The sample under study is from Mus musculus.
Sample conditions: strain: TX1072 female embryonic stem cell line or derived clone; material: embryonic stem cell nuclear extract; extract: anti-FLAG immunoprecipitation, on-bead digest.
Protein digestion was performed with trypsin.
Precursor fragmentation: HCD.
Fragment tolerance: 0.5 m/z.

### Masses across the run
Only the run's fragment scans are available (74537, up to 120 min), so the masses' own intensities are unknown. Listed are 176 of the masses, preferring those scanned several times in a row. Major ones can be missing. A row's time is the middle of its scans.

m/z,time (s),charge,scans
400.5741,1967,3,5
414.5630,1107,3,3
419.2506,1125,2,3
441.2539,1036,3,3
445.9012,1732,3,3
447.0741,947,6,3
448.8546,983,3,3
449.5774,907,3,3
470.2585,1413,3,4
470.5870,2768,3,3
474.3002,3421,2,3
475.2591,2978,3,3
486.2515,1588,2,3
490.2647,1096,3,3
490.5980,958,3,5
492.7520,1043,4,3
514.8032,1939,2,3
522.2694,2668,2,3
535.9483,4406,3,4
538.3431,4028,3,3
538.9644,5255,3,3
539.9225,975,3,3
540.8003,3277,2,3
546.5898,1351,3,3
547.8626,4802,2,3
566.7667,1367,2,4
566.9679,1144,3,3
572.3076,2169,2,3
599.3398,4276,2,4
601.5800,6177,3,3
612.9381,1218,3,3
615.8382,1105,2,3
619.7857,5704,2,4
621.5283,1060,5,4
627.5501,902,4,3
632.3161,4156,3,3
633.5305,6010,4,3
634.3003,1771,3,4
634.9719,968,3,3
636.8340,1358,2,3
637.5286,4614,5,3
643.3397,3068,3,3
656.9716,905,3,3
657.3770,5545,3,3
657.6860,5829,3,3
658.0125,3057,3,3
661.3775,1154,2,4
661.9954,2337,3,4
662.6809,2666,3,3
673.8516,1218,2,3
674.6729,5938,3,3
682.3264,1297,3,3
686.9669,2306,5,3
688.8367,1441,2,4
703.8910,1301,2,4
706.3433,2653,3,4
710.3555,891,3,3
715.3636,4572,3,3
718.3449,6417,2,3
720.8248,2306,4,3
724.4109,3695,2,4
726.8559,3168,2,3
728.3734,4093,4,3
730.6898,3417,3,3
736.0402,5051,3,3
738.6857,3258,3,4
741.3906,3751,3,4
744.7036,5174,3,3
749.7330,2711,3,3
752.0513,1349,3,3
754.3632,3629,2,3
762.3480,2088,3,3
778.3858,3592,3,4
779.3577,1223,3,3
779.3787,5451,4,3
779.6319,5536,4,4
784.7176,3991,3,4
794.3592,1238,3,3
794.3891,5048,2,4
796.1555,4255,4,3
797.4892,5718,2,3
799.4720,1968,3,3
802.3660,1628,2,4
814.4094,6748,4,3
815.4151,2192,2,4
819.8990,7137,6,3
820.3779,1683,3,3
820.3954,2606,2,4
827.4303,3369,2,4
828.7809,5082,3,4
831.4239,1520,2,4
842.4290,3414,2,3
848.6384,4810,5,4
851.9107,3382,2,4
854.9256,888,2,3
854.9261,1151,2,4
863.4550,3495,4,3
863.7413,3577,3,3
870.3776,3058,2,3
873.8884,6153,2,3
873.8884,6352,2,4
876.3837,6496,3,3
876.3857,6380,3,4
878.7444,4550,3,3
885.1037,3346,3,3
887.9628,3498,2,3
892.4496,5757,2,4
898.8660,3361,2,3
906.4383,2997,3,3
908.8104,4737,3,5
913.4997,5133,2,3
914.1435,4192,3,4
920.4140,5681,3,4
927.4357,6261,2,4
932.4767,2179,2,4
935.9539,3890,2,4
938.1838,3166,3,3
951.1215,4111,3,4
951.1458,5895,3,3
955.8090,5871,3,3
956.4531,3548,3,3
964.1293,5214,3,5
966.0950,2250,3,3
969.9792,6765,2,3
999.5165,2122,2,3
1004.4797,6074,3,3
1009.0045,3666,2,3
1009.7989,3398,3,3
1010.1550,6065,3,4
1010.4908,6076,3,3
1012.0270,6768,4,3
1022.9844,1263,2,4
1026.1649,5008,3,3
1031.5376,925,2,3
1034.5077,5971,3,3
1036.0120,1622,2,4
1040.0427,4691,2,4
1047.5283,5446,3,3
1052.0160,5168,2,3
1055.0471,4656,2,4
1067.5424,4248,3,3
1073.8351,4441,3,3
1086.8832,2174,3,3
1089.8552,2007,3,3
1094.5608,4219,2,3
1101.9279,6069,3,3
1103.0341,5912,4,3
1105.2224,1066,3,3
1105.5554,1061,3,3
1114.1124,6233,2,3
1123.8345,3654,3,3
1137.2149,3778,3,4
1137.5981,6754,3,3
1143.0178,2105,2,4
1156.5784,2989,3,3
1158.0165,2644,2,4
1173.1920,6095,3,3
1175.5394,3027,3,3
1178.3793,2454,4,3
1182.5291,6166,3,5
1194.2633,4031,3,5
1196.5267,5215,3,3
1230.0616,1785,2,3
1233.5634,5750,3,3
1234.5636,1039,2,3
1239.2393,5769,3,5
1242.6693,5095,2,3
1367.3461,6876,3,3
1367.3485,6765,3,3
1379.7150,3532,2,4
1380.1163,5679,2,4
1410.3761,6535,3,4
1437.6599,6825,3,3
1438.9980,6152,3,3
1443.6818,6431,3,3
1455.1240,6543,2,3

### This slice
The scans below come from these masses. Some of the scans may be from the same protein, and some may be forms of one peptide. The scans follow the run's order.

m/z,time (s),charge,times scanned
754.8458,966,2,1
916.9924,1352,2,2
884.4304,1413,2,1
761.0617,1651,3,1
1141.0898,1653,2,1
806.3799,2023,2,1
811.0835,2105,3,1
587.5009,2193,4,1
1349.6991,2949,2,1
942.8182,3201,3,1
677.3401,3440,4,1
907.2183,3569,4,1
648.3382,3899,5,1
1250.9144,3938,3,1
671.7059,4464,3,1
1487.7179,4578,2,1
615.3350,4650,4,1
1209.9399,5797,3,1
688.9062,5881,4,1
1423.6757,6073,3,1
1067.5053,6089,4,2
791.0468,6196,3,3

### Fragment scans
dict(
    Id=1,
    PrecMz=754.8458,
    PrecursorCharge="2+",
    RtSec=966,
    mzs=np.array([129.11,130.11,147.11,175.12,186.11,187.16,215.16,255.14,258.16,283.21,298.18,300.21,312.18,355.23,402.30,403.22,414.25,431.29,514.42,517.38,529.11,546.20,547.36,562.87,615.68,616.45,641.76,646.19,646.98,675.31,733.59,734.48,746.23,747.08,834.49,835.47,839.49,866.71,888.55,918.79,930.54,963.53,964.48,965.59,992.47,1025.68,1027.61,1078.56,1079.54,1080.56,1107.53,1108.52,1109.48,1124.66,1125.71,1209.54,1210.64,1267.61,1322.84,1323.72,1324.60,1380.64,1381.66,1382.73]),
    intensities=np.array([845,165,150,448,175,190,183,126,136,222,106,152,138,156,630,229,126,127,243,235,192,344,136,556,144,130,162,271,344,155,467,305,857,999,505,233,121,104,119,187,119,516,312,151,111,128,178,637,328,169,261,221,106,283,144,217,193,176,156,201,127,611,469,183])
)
Call: KGNMDETCIDQVR (99%)
Fragment matches: 175.12 is y1, 186.11 is b2, 283.21 is b3-NH3, 300.21 is b3, 402.30 is y3, 403.22 is y3+i, 414.25 is b4-NH3, 431.29 is b4, 517.38 is y4, 546.20 is b5, 547.36 is b5+i, 675.31 is b6, 733.59 is y6, 746.23 is p-H2O(2+), 834.49 is y7, 835.47 is y7+i, 963.53 is y8, 964.48 is y8+i, 992.47 is b9, 1078.56 is y9, 1079.54 is y9+i, 1107.53 is b10, 1108.52 is b10+i, 1209.54 is y10, 1210.64 is y10+i, 1323.72 is y11, 1324.60 is y11+i, 1380.64 is y12, 1381.66 is y12+i

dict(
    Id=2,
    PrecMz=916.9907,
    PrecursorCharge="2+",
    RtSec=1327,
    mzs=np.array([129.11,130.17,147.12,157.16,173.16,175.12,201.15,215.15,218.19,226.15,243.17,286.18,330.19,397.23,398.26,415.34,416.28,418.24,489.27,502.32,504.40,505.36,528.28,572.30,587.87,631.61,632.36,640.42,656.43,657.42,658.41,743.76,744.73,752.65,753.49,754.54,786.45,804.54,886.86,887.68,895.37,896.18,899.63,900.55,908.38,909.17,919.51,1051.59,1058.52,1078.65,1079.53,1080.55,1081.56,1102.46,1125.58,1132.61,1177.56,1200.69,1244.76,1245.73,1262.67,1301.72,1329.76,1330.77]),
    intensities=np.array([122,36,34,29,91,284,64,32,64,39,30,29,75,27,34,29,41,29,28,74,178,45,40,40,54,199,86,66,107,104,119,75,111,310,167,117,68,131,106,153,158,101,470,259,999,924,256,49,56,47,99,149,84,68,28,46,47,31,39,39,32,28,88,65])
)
Call: SIELESVRGTKESLER (99%)
Fragment matches: 157.16 is y1-H2O, 173.16 is a2, 175.12 is y1, 201.15 is b2, 286.18 is y2-H2O, 330.19 is b3, 415.34 is a4, 504.40 is y4, 505.36 is y4+i, 572.30 is b5, 587.87 is y10(2+), 631.61 is y11(2+), 752.65 is y13(2+), 908.38 is p-H2O(2+), 919.51 is y8, 1058.52 is y9-NH3, 1200.69 is b11, 1244.76 is y11-NH3, 1301.72 is a12, 1329.76 is b12, 1330.77 is b12+i

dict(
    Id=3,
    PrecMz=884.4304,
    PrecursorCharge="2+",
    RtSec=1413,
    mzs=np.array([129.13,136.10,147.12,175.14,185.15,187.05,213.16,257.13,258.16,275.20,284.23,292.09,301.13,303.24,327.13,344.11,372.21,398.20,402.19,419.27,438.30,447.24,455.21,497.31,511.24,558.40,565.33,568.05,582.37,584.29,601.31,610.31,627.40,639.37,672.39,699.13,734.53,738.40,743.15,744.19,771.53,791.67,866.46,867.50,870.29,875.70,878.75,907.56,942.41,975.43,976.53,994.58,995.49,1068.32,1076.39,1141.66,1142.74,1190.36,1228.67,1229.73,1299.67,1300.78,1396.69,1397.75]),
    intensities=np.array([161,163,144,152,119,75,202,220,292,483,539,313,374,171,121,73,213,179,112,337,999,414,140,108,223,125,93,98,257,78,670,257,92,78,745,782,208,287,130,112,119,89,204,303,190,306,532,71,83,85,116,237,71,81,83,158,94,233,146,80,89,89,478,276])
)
Call: DANAPASFSSSSTLEKR (99%)
Fragment matches: 175.14 is y1, 187.05 is b2, 284.23 is b3-NH3, 301.13 is b3, 303.24 is y2, 344.11 is a4, 372.21 is b4, 610.31 is b7-NH3, 627.40 is b7, 699.13 is y13(2+), 734.53 is y14(2+), 791.67 is y15(2+), 875.70 is p-H2O(2+), 907.56 is y8, 976.53 is y9-H2O, 994.58 is y9, 995.49 is y9+i, 1141.66 is y10, 1142.74 is y10+i, 1228.67 is y11, 1229.73 is y11+i, 1299.67 is y12, 1300.78 is y12+i, 1396.69 is y13, 1397.75 is y13+i

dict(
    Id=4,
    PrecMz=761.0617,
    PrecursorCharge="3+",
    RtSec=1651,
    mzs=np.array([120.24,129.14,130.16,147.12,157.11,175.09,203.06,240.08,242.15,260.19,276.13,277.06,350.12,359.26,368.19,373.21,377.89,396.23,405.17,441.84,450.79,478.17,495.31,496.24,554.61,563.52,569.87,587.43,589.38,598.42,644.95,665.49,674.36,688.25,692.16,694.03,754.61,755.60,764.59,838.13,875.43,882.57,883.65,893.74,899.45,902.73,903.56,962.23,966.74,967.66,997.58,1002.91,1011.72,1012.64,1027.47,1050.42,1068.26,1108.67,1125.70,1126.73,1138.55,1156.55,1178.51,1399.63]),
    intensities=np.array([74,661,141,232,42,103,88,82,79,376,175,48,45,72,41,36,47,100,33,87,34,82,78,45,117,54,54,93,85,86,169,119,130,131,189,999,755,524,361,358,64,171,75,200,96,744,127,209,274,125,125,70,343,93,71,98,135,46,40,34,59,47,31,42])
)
Call: SDFKEYEKEQDKPANLVLK (99%)
Fragment matches: 129.14 is y1-H2O, 147.12 is y1, 175.09 is a2, 203.06 is b2, 240.08 is b4(2+), 242.15 is y2-H2O, 260.19 is y2, 350.12 is b3, 359.26 is y3, 377.89 is y7(2+), 441.84 is y8(2+), 478.17 is b4, 563.52 is y10(2+), 569.87 is b9-H2O(2+), 644.95 is y16(3+), 692.16 is y12(2+), 694.03 is y17(3+), 754.61 is y7, 764.59 is b12(2+), 838.13 is y14(2+), 882.57 is y8, 883.65 is y8+i, 899.45 is b7, 902.73 is y15(2+), 962.23 is b16(2+), 966.74 is y16(2+), 997.58 is y9, 1011.72 is b17(2+), 1027.47 is b8, 1068.26 is b18(2+), 1108.67 is y10-NH3, 1125.70 is y10, 1126.73 is y10+i, 1138.55 is b9-H2O, 1156.55 is b9, 1399.63 is b11

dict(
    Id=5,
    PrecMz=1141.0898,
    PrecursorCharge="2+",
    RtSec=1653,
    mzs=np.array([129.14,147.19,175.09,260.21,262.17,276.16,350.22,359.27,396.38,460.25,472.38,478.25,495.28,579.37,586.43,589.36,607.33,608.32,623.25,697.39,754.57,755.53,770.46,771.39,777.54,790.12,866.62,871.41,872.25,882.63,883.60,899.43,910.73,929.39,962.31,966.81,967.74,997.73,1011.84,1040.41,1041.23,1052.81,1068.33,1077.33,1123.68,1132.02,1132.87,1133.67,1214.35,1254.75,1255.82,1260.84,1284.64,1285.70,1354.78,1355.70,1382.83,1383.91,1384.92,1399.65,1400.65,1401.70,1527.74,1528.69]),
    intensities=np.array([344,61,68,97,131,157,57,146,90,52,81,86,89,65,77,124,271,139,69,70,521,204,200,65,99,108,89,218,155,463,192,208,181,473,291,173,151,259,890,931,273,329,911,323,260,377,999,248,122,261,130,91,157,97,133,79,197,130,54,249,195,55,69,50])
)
Same neutral mass as scan 4, at another charge and at about the same time. Shared peaks include that scan's b18(2+), y1, y2, y3, y7, y8, y9 and y16(2+).
Call: SDFKEYEKEQDKPANLVLK (99%)
Fragment matches: 129.14 is y1-H2O, 147.19 is y1, 175.09 is a2, 260.21 is y2, 350.22 is b3, 359.27 is y3, 460.25 is b4-H2O, 472.38 is y4, 478.25 is b4, 579.37 is a5, 586.43 is y5, 589.36 is b5-H2O, 607.33 is b5, 608.32 is b5+i, 754.57 is y7, 755.53 is y7+i, 770.46 is b6, 771.39 is b6+i, 871.41 is a7, 882.63 is y8, 883.60 is y8+i, 899.43 is b7, 966.81 is y16(2+), 997.73 is y9, 1011.84 is b17(2+), 1040.41 is y17(2+), 1068.33 is b18(2+), 1132.02 is p-H2O(2+), 1254.75 is y11, 1255.82 is y11+i, 1284.64 is b10, 1285.70 is b10+i, 1382.83 is y12, 1383.91 is y12+i, 1399.65 is b11, 1400.65 is b11+i, 1527.74 is b12, 1528.69 is b12+i

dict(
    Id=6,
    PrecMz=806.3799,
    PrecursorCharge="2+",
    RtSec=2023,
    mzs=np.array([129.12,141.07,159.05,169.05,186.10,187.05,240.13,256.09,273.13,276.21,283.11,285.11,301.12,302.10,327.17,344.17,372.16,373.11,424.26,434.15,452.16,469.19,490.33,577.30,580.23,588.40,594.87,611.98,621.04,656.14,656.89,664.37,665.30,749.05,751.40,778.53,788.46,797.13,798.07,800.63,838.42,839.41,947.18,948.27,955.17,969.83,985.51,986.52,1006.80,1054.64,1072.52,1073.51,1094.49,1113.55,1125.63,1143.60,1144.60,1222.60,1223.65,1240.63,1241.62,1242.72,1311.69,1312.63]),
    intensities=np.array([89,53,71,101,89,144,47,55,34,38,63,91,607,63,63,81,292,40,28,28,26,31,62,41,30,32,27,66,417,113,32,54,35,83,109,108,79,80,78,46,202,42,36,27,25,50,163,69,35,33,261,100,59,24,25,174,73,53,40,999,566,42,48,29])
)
Against scan 3, this peptide measures about 156.10 Da lighter. Shared peaks include that scan's b2, b3 and b4. Moved by the same mass: that scan's y8 to 751.40 (y7 here), y9 to 838.42 (y8 here), y10 to 985.51 (y9 here), y11 to 1072.52 (y10 here), y12 to 1143.60 (y11 here).
Call: DANAPASFSSSSTLEK (99%)
Fragment matches: 129.12 is y1-H2O, 159.05 is a2, 169.05 is b2-H2O, 187.05 is b2, 273.13 is a3, 276.21 is y2, 283.11 is b3-H2O, 301.12 is b3, 344.17 is a4, 372.16 is b4, 373.11 is b4+i, 452.16 is b5-NH3, 469.19 is b5, 490.33 is y4, 577.30 is y5, 621.04 is y12(2+), 656.14 is y13(2+), 664.37 is y6, 749.05 is y15(2+), 751.40 is y7, 838.42 is y8, 839.41 is y8+i, 985.51 is y9, 986.52 is y9+i, 1054.64 is y10-H2O, 1072.52 is y10, 1073.51 is y10+i, 1094.49 is a12, 1125.63 is y11-H2O, 1143.60 is y11, 1144.60 is y11+i, 1222.60 is y12-H2O, 1240.63 is y12, 1241.62 is y12+i, 1311.69 is y13, 1312.63 is y13+i

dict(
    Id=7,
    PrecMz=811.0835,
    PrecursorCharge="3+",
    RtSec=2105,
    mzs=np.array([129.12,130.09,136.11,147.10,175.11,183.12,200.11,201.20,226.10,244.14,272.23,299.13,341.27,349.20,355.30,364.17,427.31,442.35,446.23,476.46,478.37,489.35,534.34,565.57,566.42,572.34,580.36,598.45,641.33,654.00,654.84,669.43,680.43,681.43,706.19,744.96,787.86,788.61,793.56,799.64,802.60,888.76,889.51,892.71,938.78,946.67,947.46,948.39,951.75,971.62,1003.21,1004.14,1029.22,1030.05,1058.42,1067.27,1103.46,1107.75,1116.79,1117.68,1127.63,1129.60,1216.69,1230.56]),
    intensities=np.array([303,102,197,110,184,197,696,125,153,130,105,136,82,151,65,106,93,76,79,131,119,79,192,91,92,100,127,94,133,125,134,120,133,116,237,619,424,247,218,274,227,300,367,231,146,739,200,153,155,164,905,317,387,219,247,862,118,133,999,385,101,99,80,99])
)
Call: AQVQLDSDHLEEDIHRLKER (99%)
Fragment matches: 175.11 is y1, 183.12 is b2-NH3, 200.11 is b2, 299.13 is b3, 427.31 is b4, 442.35 is y10(3+), 476.46 is y7(2+), 598.45 is y9(2+), 654.00 is y10-H2O(2+), 744.96 is y18(3+), 787.86 is y12(2+), 888.76 is y14(2+), 946.67 is y15(2+), 951.75 is y7, 1003.21 is y16(2+), 1067.27 is y17(2+), 1107.75 is y18-H2O(2+) or b10, 1116.79 is y18(2+)

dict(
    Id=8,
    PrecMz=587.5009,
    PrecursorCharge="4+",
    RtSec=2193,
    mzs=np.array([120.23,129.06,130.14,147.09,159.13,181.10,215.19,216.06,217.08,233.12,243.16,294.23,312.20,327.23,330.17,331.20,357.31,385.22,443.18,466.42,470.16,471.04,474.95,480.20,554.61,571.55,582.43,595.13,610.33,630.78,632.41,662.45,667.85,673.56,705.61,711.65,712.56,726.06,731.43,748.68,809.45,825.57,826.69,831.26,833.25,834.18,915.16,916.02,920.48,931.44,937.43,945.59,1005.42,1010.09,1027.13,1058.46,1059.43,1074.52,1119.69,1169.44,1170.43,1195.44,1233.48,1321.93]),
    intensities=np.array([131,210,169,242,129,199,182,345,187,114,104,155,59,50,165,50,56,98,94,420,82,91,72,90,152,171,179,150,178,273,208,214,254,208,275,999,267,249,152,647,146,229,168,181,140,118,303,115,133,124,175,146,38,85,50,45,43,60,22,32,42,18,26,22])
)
Call: SQLECHSDQNMHQAEEWFK (99%)
Fragment matches: 120.23 is imm. F, 129.06 is y1-H2O, 147.09 is y1, 159.13 is imm. W, 216.06 is b2, 294.23 is y2, 312.20 is b3-NH3, 471.04 is b12(3+), 480.20 is y3, 571.55 is b10(2+), 630.78 is y15(3+), 711.65 is y17(3+), 809.45 is y6, 825.57 is y13(2+), 920.48 is y7-NH3, 937.43 is y7, 945.59 is y15(2+), 1010.09 is y16(2+), 1074.52 is y8

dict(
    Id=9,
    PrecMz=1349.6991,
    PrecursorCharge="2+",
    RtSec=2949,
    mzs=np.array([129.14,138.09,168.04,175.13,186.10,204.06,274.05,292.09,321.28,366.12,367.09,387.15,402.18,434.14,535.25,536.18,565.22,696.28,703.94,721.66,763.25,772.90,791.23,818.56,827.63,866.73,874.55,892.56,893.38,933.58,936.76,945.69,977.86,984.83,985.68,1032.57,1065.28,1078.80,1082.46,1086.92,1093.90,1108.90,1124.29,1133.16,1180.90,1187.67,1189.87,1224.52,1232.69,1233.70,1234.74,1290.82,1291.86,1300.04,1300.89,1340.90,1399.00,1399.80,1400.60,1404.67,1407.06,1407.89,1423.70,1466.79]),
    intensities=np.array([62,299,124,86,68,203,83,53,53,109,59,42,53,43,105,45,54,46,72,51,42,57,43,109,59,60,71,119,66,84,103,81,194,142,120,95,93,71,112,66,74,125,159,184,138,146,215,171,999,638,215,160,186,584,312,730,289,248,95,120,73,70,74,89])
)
Call: FSTFSGSITGPLYTHRQPSVTISSK (99%)
Fragment matches: 129.14 is y1-H2O, 321.28 is y3, 434.14 is y4, 535.25 is y5, 536.18 is y5+i, 696.28 is b7-H2O, 818.56 is y8, 827.63 is b8, 936.76 is y17(2+), 1065.28 is y20(2+), 1082.46 is b11, 1108.90 is y21(2+), 1133.16 is b21(2+), 1189.87 is b22(2+), 1232.69 is y23(2+)

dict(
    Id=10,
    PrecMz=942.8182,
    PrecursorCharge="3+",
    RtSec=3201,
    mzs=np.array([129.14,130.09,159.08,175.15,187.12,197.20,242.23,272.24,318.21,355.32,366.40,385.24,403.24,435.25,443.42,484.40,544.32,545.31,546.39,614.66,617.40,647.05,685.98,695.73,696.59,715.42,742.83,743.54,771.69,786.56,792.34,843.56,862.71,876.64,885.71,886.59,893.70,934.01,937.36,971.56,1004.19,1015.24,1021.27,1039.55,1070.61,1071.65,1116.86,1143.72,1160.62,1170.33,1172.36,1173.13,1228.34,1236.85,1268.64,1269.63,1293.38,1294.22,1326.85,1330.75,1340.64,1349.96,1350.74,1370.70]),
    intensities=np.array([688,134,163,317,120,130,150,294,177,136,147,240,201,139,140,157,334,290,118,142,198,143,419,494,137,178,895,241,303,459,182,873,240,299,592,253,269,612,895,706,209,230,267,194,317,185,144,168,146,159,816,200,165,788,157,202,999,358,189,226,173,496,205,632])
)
Call: KLLEGEETRFSTFSGSITGPLYTHR (90%)
Fragment matches: 175.15 is y1, 242.23 is b2, 355.32 is b3, 484.40 is b4, 786.56 is y6, 843.56 is y7, 862.71 is y23(3+), 876.64 is b16-H2O(2+), 885.71 is b16(2+), 1021.27 is b19(2+), 1039.55 is b9-NH3 or y9-H2O, 1143.72 is y20(2+), 1172.36 is y21(2+), 1236.85 is y22(2+), 1293.38 is y23(2+), 1326.85 is b24(2+), 1349.96 is y24(2+)

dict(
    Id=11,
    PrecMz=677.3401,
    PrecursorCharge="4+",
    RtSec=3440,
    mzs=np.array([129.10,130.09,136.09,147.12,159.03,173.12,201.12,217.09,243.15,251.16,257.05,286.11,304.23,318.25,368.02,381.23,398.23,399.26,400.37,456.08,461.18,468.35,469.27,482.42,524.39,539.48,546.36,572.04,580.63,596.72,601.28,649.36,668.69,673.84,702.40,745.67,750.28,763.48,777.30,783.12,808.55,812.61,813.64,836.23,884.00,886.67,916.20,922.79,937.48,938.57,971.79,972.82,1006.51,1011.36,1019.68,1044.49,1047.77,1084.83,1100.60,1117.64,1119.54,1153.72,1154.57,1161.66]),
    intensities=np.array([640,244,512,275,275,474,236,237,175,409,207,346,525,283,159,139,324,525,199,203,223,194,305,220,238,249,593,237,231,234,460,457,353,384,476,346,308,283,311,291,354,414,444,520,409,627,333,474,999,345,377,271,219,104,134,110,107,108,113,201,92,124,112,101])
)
Call: QQSEYEGLTGDLKAEQNIYAHLAK (90%)
Fragment matches: 129.10 is y1-H2O or b2(2+), 136.09 is imm. Y, 147.12 is y1, 201.12 is y2-NH3, 257.05 is b2, 456.08 is b4-NH3, 468.35 is y4, 539.48 is y5, 702.40 is y6, 745.67 is y20(3+), 750.28 is y13(2+), 836.23 is y15(2+), 886.67 is y16(2+), 971.79 is y18(2+), 1084.83 is b19(2+), 1117.64 is y20(2+)

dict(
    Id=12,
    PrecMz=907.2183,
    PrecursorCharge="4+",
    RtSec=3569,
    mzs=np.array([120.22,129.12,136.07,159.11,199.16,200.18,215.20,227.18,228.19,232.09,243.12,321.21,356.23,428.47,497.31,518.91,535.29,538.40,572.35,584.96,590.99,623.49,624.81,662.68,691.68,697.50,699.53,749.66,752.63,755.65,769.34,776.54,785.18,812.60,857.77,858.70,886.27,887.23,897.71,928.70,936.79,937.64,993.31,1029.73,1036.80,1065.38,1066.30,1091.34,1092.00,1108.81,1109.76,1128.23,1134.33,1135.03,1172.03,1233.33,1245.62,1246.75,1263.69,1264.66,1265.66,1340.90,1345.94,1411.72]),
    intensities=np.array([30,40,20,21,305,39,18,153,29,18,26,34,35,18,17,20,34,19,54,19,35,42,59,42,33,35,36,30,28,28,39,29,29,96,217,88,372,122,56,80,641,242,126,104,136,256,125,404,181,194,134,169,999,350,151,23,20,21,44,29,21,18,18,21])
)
Compared with scan 9, this peptide measures about 927.46 Da heavier. Recurring here: scan 9's y3, y5, y17(2+), y20(2+) and y21(2+).
Call: LLEGEETRFSTFSGSITGPLYTHRQPSVTISSK (99%)
Fragment matches: 120.22 is imm. F, 129.12 is y1-H2O, 136.07 is imm. Y, 199.16 is a2, 227.18 is b2, 321.21 is y3, 356.23 is b3, 535.29 is y5, 624.81 is y17(3+), 662.68 is y18(3+), 691.68 is y19(3+), 749.66 is b13(2+), 752.63 is y13(2+), 812.60 is b15-H2O(2+), 857.77 is y15(2+), 886.27 is y16(2+), 936.79 is y17(2+), 993.31 is y18(2+), 1036.80 is y19(2+), 1065.38 is y20(2+), 1091.34 is y30(3+), 1108.81 is y21(2+), 1128.23 is y31-H2O(3+) or y31-NH3(3+), 1134.33 is y31(3+), 1135.03 is b21-H2O(2+) or b21-NH3(2+), 1172.03 is y32(3+), 1263.69 is b11, 1264.66 is b11+i

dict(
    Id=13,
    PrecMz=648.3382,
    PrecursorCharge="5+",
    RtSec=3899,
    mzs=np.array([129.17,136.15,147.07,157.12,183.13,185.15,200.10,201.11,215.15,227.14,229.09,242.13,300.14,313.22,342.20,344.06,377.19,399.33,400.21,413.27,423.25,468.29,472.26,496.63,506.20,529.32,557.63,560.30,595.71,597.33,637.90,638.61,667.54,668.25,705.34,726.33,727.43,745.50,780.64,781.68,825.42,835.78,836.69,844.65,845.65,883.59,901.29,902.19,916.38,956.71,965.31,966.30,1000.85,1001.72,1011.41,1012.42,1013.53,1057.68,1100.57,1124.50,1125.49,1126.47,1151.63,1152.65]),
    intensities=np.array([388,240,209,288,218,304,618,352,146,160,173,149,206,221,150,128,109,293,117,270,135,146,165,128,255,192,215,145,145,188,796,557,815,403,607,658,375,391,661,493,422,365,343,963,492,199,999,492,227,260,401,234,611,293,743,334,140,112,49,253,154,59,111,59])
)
Call: SNHEEEVADLLAQIQASHITVERKDYLK as its M+1 isotope (98%)
Fragment matches: 129.17 is y1-H2O, 136.15 is imm. Y, 147.07 is y1, 413.27 is b7(2+), 423.25 is y3, 468.29 is b4, 506.20 is b9(2+), 597.33 is b5, 667.54 is y17(3+), 705.34 is y18(3+), 726.33 is b6, 727.43 is b6+i, 780.64 is y13(2+), 825.42 is b7, 844.65 is y14(2+), 901.29 is y15(2+), 965.31 is y16(2+), 1000.85 is y17(2+), 1011.41 is b9, 1012.42 is b9+i, 1124.50 is b10, 1125.49 is b10+i, 1151.63 is y9, 1152.65 is y9+i

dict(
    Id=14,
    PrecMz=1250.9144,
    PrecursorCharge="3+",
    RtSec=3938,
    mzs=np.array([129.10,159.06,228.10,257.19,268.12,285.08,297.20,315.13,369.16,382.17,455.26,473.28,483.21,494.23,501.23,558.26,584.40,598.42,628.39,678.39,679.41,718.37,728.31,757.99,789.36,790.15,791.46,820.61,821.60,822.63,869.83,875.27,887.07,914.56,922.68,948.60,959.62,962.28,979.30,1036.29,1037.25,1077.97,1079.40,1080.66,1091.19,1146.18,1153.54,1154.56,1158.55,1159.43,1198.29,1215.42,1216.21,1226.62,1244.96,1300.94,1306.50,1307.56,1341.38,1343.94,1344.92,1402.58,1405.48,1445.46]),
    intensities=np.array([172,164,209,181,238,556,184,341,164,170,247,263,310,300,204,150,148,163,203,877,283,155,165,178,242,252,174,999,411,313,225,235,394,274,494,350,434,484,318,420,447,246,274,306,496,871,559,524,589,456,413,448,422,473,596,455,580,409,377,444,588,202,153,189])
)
Call: GGLSWGSTDSDSGNDSGVNLAEERQPSSPALPSPYSK as its M+1 isotope (85%) or GGLSWGSTDSDSGNDSGVN[Deamidated]LAEERQPSSPALPSPYSK (10%)
Fragment matches, assuming the first: 129.10 is y1-H2O, 159.06 is imm. W, 228.10 is b3, 297.20 is b4-H2O, 315.13 is b4, 473.28 is a5, 483.21 is b5-H2O, 494.23 is y4, 501.23 is b5, 558.26 is b6, 678.39 is y6, 679.41 is y6+i, 718.37 is a8 or y20-H2O(3+), 728.31 is b8-H2O, 757.99 is y14(2+), 791.46 is y7, 887.07 is y16(2+), 922.68 is y17(2+), 948.60 is b10, 959.62 is y9, 979.30 is y18(2+), 1036.29 is y19(2+), 1146.18 is y33(3+), 1215.42 is y23(2+), 1244.96 is p-H2O(3+), 1300.94 is y25(2+), 1445.46 is y28(2+)

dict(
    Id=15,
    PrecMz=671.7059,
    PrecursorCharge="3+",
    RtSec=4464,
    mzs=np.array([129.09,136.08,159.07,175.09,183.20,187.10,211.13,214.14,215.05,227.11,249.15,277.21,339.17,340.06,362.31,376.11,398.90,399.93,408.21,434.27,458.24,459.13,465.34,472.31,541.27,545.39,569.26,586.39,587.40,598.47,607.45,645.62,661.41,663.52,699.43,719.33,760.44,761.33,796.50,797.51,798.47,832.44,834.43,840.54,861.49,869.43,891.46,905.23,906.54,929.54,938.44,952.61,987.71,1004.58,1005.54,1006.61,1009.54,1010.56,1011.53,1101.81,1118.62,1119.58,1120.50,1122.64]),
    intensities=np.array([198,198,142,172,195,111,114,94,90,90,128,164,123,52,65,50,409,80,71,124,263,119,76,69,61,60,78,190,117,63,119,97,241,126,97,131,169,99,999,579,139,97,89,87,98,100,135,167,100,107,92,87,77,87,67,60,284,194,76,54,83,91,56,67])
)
Call: YLMLGQQAVGGVPIQPSVR (99%)
Fragment matches: 136.08 is imm. Y, 175.09 is y1, 249.15 is a2, 277.21 is b2, 398.90 is y7(2+), 408.21 is b3, 458.24 is y4, 569.26 is y5-NH3, 586.39 is y5, 699.43 is y6, 796.50 is y7, 797.51 is y7+i, 834.43 is b7, 861.49 is b17-H2O(2+), 869.43 is y17(2+), 905.23 is b8, 952.61 is y9, 1004.58 is b9, 1005.54 is b9+i, 1009.54 is y10, 1010.56 is y10+i, 1118.62 is b11

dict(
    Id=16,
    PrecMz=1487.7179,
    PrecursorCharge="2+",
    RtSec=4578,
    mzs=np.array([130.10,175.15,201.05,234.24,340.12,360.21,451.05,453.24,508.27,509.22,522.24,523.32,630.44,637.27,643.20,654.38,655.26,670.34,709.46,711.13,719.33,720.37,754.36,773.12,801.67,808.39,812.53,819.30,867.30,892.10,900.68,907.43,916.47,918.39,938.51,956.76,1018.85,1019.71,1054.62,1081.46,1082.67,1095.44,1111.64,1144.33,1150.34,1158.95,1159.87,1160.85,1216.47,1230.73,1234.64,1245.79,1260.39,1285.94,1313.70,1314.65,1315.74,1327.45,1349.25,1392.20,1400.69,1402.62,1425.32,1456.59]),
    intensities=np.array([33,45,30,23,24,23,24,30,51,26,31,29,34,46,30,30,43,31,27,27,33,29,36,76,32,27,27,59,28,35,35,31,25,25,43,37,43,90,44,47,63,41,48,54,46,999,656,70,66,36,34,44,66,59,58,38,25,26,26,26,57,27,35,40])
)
Call: FMQTFVLAPEGSVPNKFYVHNDMFR (90%)
Fragment matches: 175.15 is y1, 453.24 is y3, 508.27 is b4, 637.27 is b5-H2O, 655.26 is b5, 754.36 is b6, 819.30 is y6, 867.30 is b7, 918.39 is y7, 938.51 is b8, 1054.62 is y18(2+), 1081.46 is y8

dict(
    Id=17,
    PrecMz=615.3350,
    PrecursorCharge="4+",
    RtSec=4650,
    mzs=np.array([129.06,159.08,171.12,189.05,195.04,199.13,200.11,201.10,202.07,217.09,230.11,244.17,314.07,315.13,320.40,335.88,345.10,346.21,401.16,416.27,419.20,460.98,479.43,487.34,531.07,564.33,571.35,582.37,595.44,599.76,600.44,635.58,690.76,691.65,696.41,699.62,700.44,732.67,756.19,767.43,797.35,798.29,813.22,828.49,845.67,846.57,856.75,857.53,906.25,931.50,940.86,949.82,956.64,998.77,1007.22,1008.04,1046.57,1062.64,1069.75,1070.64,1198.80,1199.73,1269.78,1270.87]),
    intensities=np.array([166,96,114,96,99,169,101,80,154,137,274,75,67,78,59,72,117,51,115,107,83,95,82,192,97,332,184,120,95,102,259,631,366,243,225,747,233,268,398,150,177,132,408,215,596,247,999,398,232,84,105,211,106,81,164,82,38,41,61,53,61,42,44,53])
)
Call: TQDTDSVSNLQAELKEVLALRK (99%)
Fragment matches: 129.06 is y1-H2O, 202.07 is a2, 230.11 is b2, 244.17 is y4(2+), 345.10 is b3, 416.27 is y3, 487.34 is y4, 571.35 is y15(3+), 582.37 is y5-H2O, 595.44 is b11(2+), 600.44 is y5, 635.58 is y11(2+), 699.62 is y12(2+) or y6, 756.19 is y13(2+), 813.22 is y14(2+), 828.49 is y7, 856.75 is y15(2+), 906.25 is y16(2+), 949.82 is y17(2+), 956.64 is y8, 1007.22 is y18(2+), 1069.75 is y9, 1198.80 is y10, 1199.73 is y10+i, 1269.78 is y11

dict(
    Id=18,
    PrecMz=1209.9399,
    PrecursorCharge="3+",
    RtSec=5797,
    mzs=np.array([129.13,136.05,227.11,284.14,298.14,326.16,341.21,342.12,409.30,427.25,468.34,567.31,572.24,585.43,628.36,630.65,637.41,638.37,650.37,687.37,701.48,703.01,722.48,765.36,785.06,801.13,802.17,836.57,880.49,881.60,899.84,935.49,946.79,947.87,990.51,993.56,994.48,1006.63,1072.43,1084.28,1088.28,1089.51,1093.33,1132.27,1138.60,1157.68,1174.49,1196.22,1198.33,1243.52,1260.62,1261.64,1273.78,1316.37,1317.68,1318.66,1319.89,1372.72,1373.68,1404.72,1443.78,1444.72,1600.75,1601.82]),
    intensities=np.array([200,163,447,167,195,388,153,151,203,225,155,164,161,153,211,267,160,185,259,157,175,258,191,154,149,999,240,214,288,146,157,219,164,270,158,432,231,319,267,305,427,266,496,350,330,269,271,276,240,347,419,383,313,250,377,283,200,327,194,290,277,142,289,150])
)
Call: LASPSGSTSSGLEVVAPEVTSAPVSGPGILDDSATICR (90%)
Fragment matches: 637.41 is b14(2+), 650.37 is y6, 701.48 is b8, 703.01 is y14(2+), 722.48 is b16(2+), 765.36 is y7, 801.13 is y16(2+), 836.57 is y17(2+), 880.49 is y8, 881.60 is y8+i, 935.49 is b20(2+), 993.56 is y9, 994.48 is y9+i, 1084.28 is y22-H2O(2+), 1093.33 is y22(2+), 1174.49 is b13, 1260.62 is y12, 1273.78 is b14, 1317.68 is y13, 1318.66 is y13+i, 1372.72 is b15, 1373.68 is b15+i, 1404.72 is y14, 1443.78 is b16, 1444.72 is b16+i, 1600.75 is y16, 1601.82 is y16+i

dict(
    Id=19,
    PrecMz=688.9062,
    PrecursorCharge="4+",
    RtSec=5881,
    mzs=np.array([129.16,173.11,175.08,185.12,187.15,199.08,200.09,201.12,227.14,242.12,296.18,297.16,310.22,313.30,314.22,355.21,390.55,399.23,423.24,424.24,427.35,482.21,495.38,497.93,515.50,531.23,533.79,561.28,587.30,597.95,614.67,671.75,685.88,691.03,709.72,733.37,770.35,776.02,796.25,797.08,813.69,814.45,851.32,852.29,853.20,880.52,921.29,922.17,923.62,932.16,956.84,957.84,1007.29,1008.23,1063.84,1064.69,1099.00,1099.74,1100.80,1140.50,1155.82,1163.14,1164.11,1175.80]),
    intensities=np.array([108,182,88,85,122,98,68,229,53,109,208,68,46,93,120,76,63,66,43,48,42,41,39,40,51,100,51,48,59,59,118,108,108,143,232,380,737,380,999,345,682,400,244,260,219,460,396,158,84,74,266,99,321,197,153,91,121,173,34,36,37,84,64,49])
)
Call: LSILQALTAHLPLGQEVNLPQLARR as its M+1 isotope (99%)
Fragment matches: 173.11 is a2, 175.08 is y1, 201.12 is b2, 296.18 is b3-H2O, 314.22 is b3, 515.50 is y4, 531.23 is y14(3+), 533.79 is y9(2+), 614.67 is y16(3+), 691.03 is y12(2+), 709.72 is y19(3+), 733.37 is y20(3+), 776.02 is y21(3+), 796.25 is y14(2+), 813.69 is y22(3+), 851.32 is y23(3+), 880.52 is y24(3+), 921.29 is y16(2+), 956.84 is y17(2+), 1007.29 is y18(2+), 1063.84 is y19(2+), 1099.00 is y20(2+), 1163.14 is y21(2+), 1175.80 is b22(2+)

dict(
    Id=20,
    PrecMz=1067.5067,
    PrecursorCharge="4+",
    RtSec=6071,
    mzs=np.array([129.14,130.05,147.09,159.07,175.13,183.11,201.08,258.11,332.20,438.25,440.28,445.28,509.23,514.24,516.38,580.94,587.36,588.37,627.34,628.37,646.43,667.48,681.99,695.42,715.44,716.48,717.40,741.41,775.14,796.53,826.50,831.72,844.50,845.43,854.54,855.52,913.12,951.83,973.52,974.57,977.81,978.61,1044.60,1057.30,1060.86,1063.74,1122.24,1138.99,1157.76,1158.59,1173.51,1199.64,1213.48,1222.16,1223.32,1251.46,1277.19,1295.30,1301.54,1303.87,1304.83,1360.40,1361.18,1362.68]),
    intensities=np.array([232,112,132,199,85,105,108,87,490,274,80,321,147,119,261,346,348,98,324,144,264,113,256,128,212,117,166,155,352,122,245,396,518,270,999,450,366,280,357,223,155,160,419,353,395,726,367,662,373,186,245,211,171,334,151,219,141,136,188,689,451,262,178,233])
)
Call: KVPDTEALPPQDAWLYEAGDSLHSCLEGAEAEEQAALGQK (99%)
Fragment matches: 129.14 is y1-H2O, 147.09 is y1, 159.07 is imm. W, 332.20 is y3, 440.28 is b4, 445.28 is y4, 516.38 is y5, 587.36 is y6, 588.37 is y6+i, 646.43 is b12(2+), 681.99 is b13(2+), 715.44 is y7, 716.48 is y7+i, 741.41 is b7, 775.14 is b14(2+), 826.50 is y8-H2O or a8, 831.72 is b15(2+), 844.50 is y8, 845.43 is y8+i, 854.54 is b8, 855.52 is b8+i, 913.12 is b16(2+), 973.52 is y9, 974.57 is y9+i, 977.81 is b17(2+), 1044.60 is y10, 1122.24 is y22(2+), 1138.99 is y32(3+), 1157.76 is y23(2+), 1173.51 is y11, 1222.16 is y24(2+), 1251.46 is b35(3+), 1301.54 is y13, 1303.87 is y25(2+), 1360.40 is y26(2+), 1362.68 is b13 or b25(2+)

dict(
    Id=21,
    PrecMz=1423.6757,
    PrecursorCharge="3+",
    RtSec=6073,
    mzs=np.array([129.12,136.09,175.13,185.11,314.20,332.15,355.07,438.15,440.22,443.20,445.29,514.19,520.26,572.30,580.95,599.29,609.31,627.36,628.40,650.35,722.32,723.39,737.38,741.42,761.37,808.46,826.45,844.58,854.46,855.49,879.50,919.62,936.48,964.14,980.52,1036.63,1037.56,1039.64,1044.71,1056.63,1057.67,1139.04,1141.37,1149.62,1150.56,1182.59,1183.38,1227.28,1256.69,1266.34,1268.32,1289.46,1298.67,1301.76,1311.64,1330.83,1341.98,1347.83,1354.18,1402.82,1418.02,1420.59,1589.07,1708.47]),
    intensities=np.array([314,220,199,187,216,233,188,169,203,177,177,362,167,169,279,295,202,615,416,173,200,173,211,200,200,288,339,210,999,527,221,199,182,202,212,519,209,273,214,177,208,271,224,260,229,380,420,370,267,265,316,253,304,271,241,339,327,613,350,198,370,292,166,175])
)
Call: KVPDTEALPPQDAWLYEAGDSLHSCLEGAEAEEQAALGQK as its M+2 isotope (45%) or KVPDTEALPPQ[Deamidated]DAWLYEAGDSLHSCLEGAEAEEQAALGQK as its M+1 isotope (15%)
Fragment matches, assuming the first: 129.12 is y1-H2O, 136.09 is imm. Y, 314.20 is y3-H2O, 332.15 is y3, 440.22 is b4, 445.29 is y4, 741.42 is b7, 826.45 is y8-H2O or a8, 844.58 is y8, 854.46 is b8, 855.49 is b8+i, 1044.71 is y10, 1301.76 is y13

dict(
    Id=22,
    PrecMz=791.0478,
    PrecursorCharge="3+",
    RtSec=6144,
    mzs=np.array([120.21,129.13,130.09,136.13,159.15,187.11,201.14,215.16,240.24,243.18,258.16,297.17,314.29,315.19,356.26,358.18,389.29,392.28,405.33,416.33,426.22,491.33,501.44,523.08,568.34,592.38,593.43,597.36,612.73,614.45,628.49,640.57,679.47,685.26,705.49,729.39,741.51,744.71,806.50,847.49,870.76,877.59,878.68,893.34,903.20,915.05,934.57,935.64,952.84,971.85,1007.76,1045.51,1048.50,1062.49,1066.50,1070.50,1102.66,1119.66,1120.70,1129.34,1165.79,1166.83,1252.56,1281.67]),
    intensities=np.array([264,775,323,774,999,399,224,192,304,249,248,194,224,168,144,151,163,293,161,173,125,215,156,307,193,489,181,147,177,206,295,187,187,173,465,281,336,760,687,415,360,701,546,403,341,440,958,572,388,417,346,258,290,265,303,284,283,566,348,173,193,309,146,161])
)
Call: unassigned

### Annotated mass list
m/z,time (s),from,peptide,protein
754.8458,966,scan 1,KGNMDETCIDQVR,Knop1
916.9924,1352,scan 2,SIELESVRGTKESLER,Nefm
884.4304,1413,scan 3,DANAPASFSSSSTLEKR,Pawr
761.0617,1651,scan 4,SDFKEYEKEQDKPANLVLK,Ppil4
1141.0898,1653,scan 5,SDFKEYEKEQDKPANLVLK,Ppil4
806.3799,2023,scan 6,DANAPASFSSSSTLEK,Pawr
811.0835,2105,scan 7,AQVQLDSDHLEEDIHRLKER,Nefm
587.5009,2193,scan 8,SQLECHSDQNMHQAEEWFK,Nefm
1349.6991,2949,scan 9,FSTFSGSITGPLYTHRQPSVTISSK,Nefm
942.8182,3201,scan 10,KLLEGEETRFSTFSGSITGPLYTHR,Nefm
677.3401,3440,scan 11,QQSEYEGLTGDLKAEQNIYAHLAK,Cdk5rap2
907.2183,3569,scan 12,LLEGEETRFSTFSGSITGPLYTHRQPSVTISSK,Nefm
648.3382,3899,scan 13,SNHEEEVADLLAQIQASHITVERKDYLK as its M+1 isotope,Nefm
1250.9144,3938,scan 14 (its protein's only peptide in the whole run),GGLSWGSTDSDSGNDSGVNLAEERQPSSPALPSPYSK as its M+1 isotope,Kif26a (rests on one peptide)
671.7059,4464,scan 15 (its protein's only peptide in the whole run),YLMLGQQAVGGVPIQPSVR,Cep85l (rests on one peptide)
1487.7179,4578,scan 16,FMQTFVLAPEGSVPNKFYVHNDMFR,G3bp2
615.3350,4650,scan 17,TQDTDSVSNLQAELKEVLALRK,Cdk5rap2
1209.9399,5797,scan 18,LASPSGSTSSGLEVVAPEVTSAPVSGPGILDDSATICR,Trim28
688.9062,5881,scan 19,LSILQALTAHLPLGQEVNLPQLARR as its M+1 isotope,Pex6
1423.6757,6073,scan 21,KVPDTEALPPQDAWLYEAGDSLHSCLEGAEAEEQAALGQK as its M+2 isotope (only a guess),"Knop1, if the peptide is right"
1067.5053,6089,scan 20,KVPDTEALPPQDAWLYEAGDSLHSCLEGAEAEEQAALGQK,Knop1
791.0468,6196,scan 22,unlabelled,-

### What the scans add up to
- Scans 1 and 20: 2 peptides of Lysine-rich nucleolar protein 1 (Knop1, Q9Z2Q2). These scans cover residues 166-205 and 323-335 of its 478 residues. Scan 21 may belong here too.
- Scans 2, 7, 8, 9, 10, 12 and 13: 7 peptides of Neurofilament medium polypeptide (Nefm, P08553). These scans cover residues 167-186, 234-261, 273-291, 326-341 and 401-434 of its 848 residues.
- Scans 3 and 6: 2 peptides of PRKC apoptosis WT1 regulator protein (Pawr, Q925B0). These scans cover residues 248-264 of its 333 residues.
- Scans 11 and 17: 2 peptides of CDK5 regulatory subunit-associated protein 2 (Cdk5rap2, Q8K389). These scans cover residues 542-587 of its 1822 residues.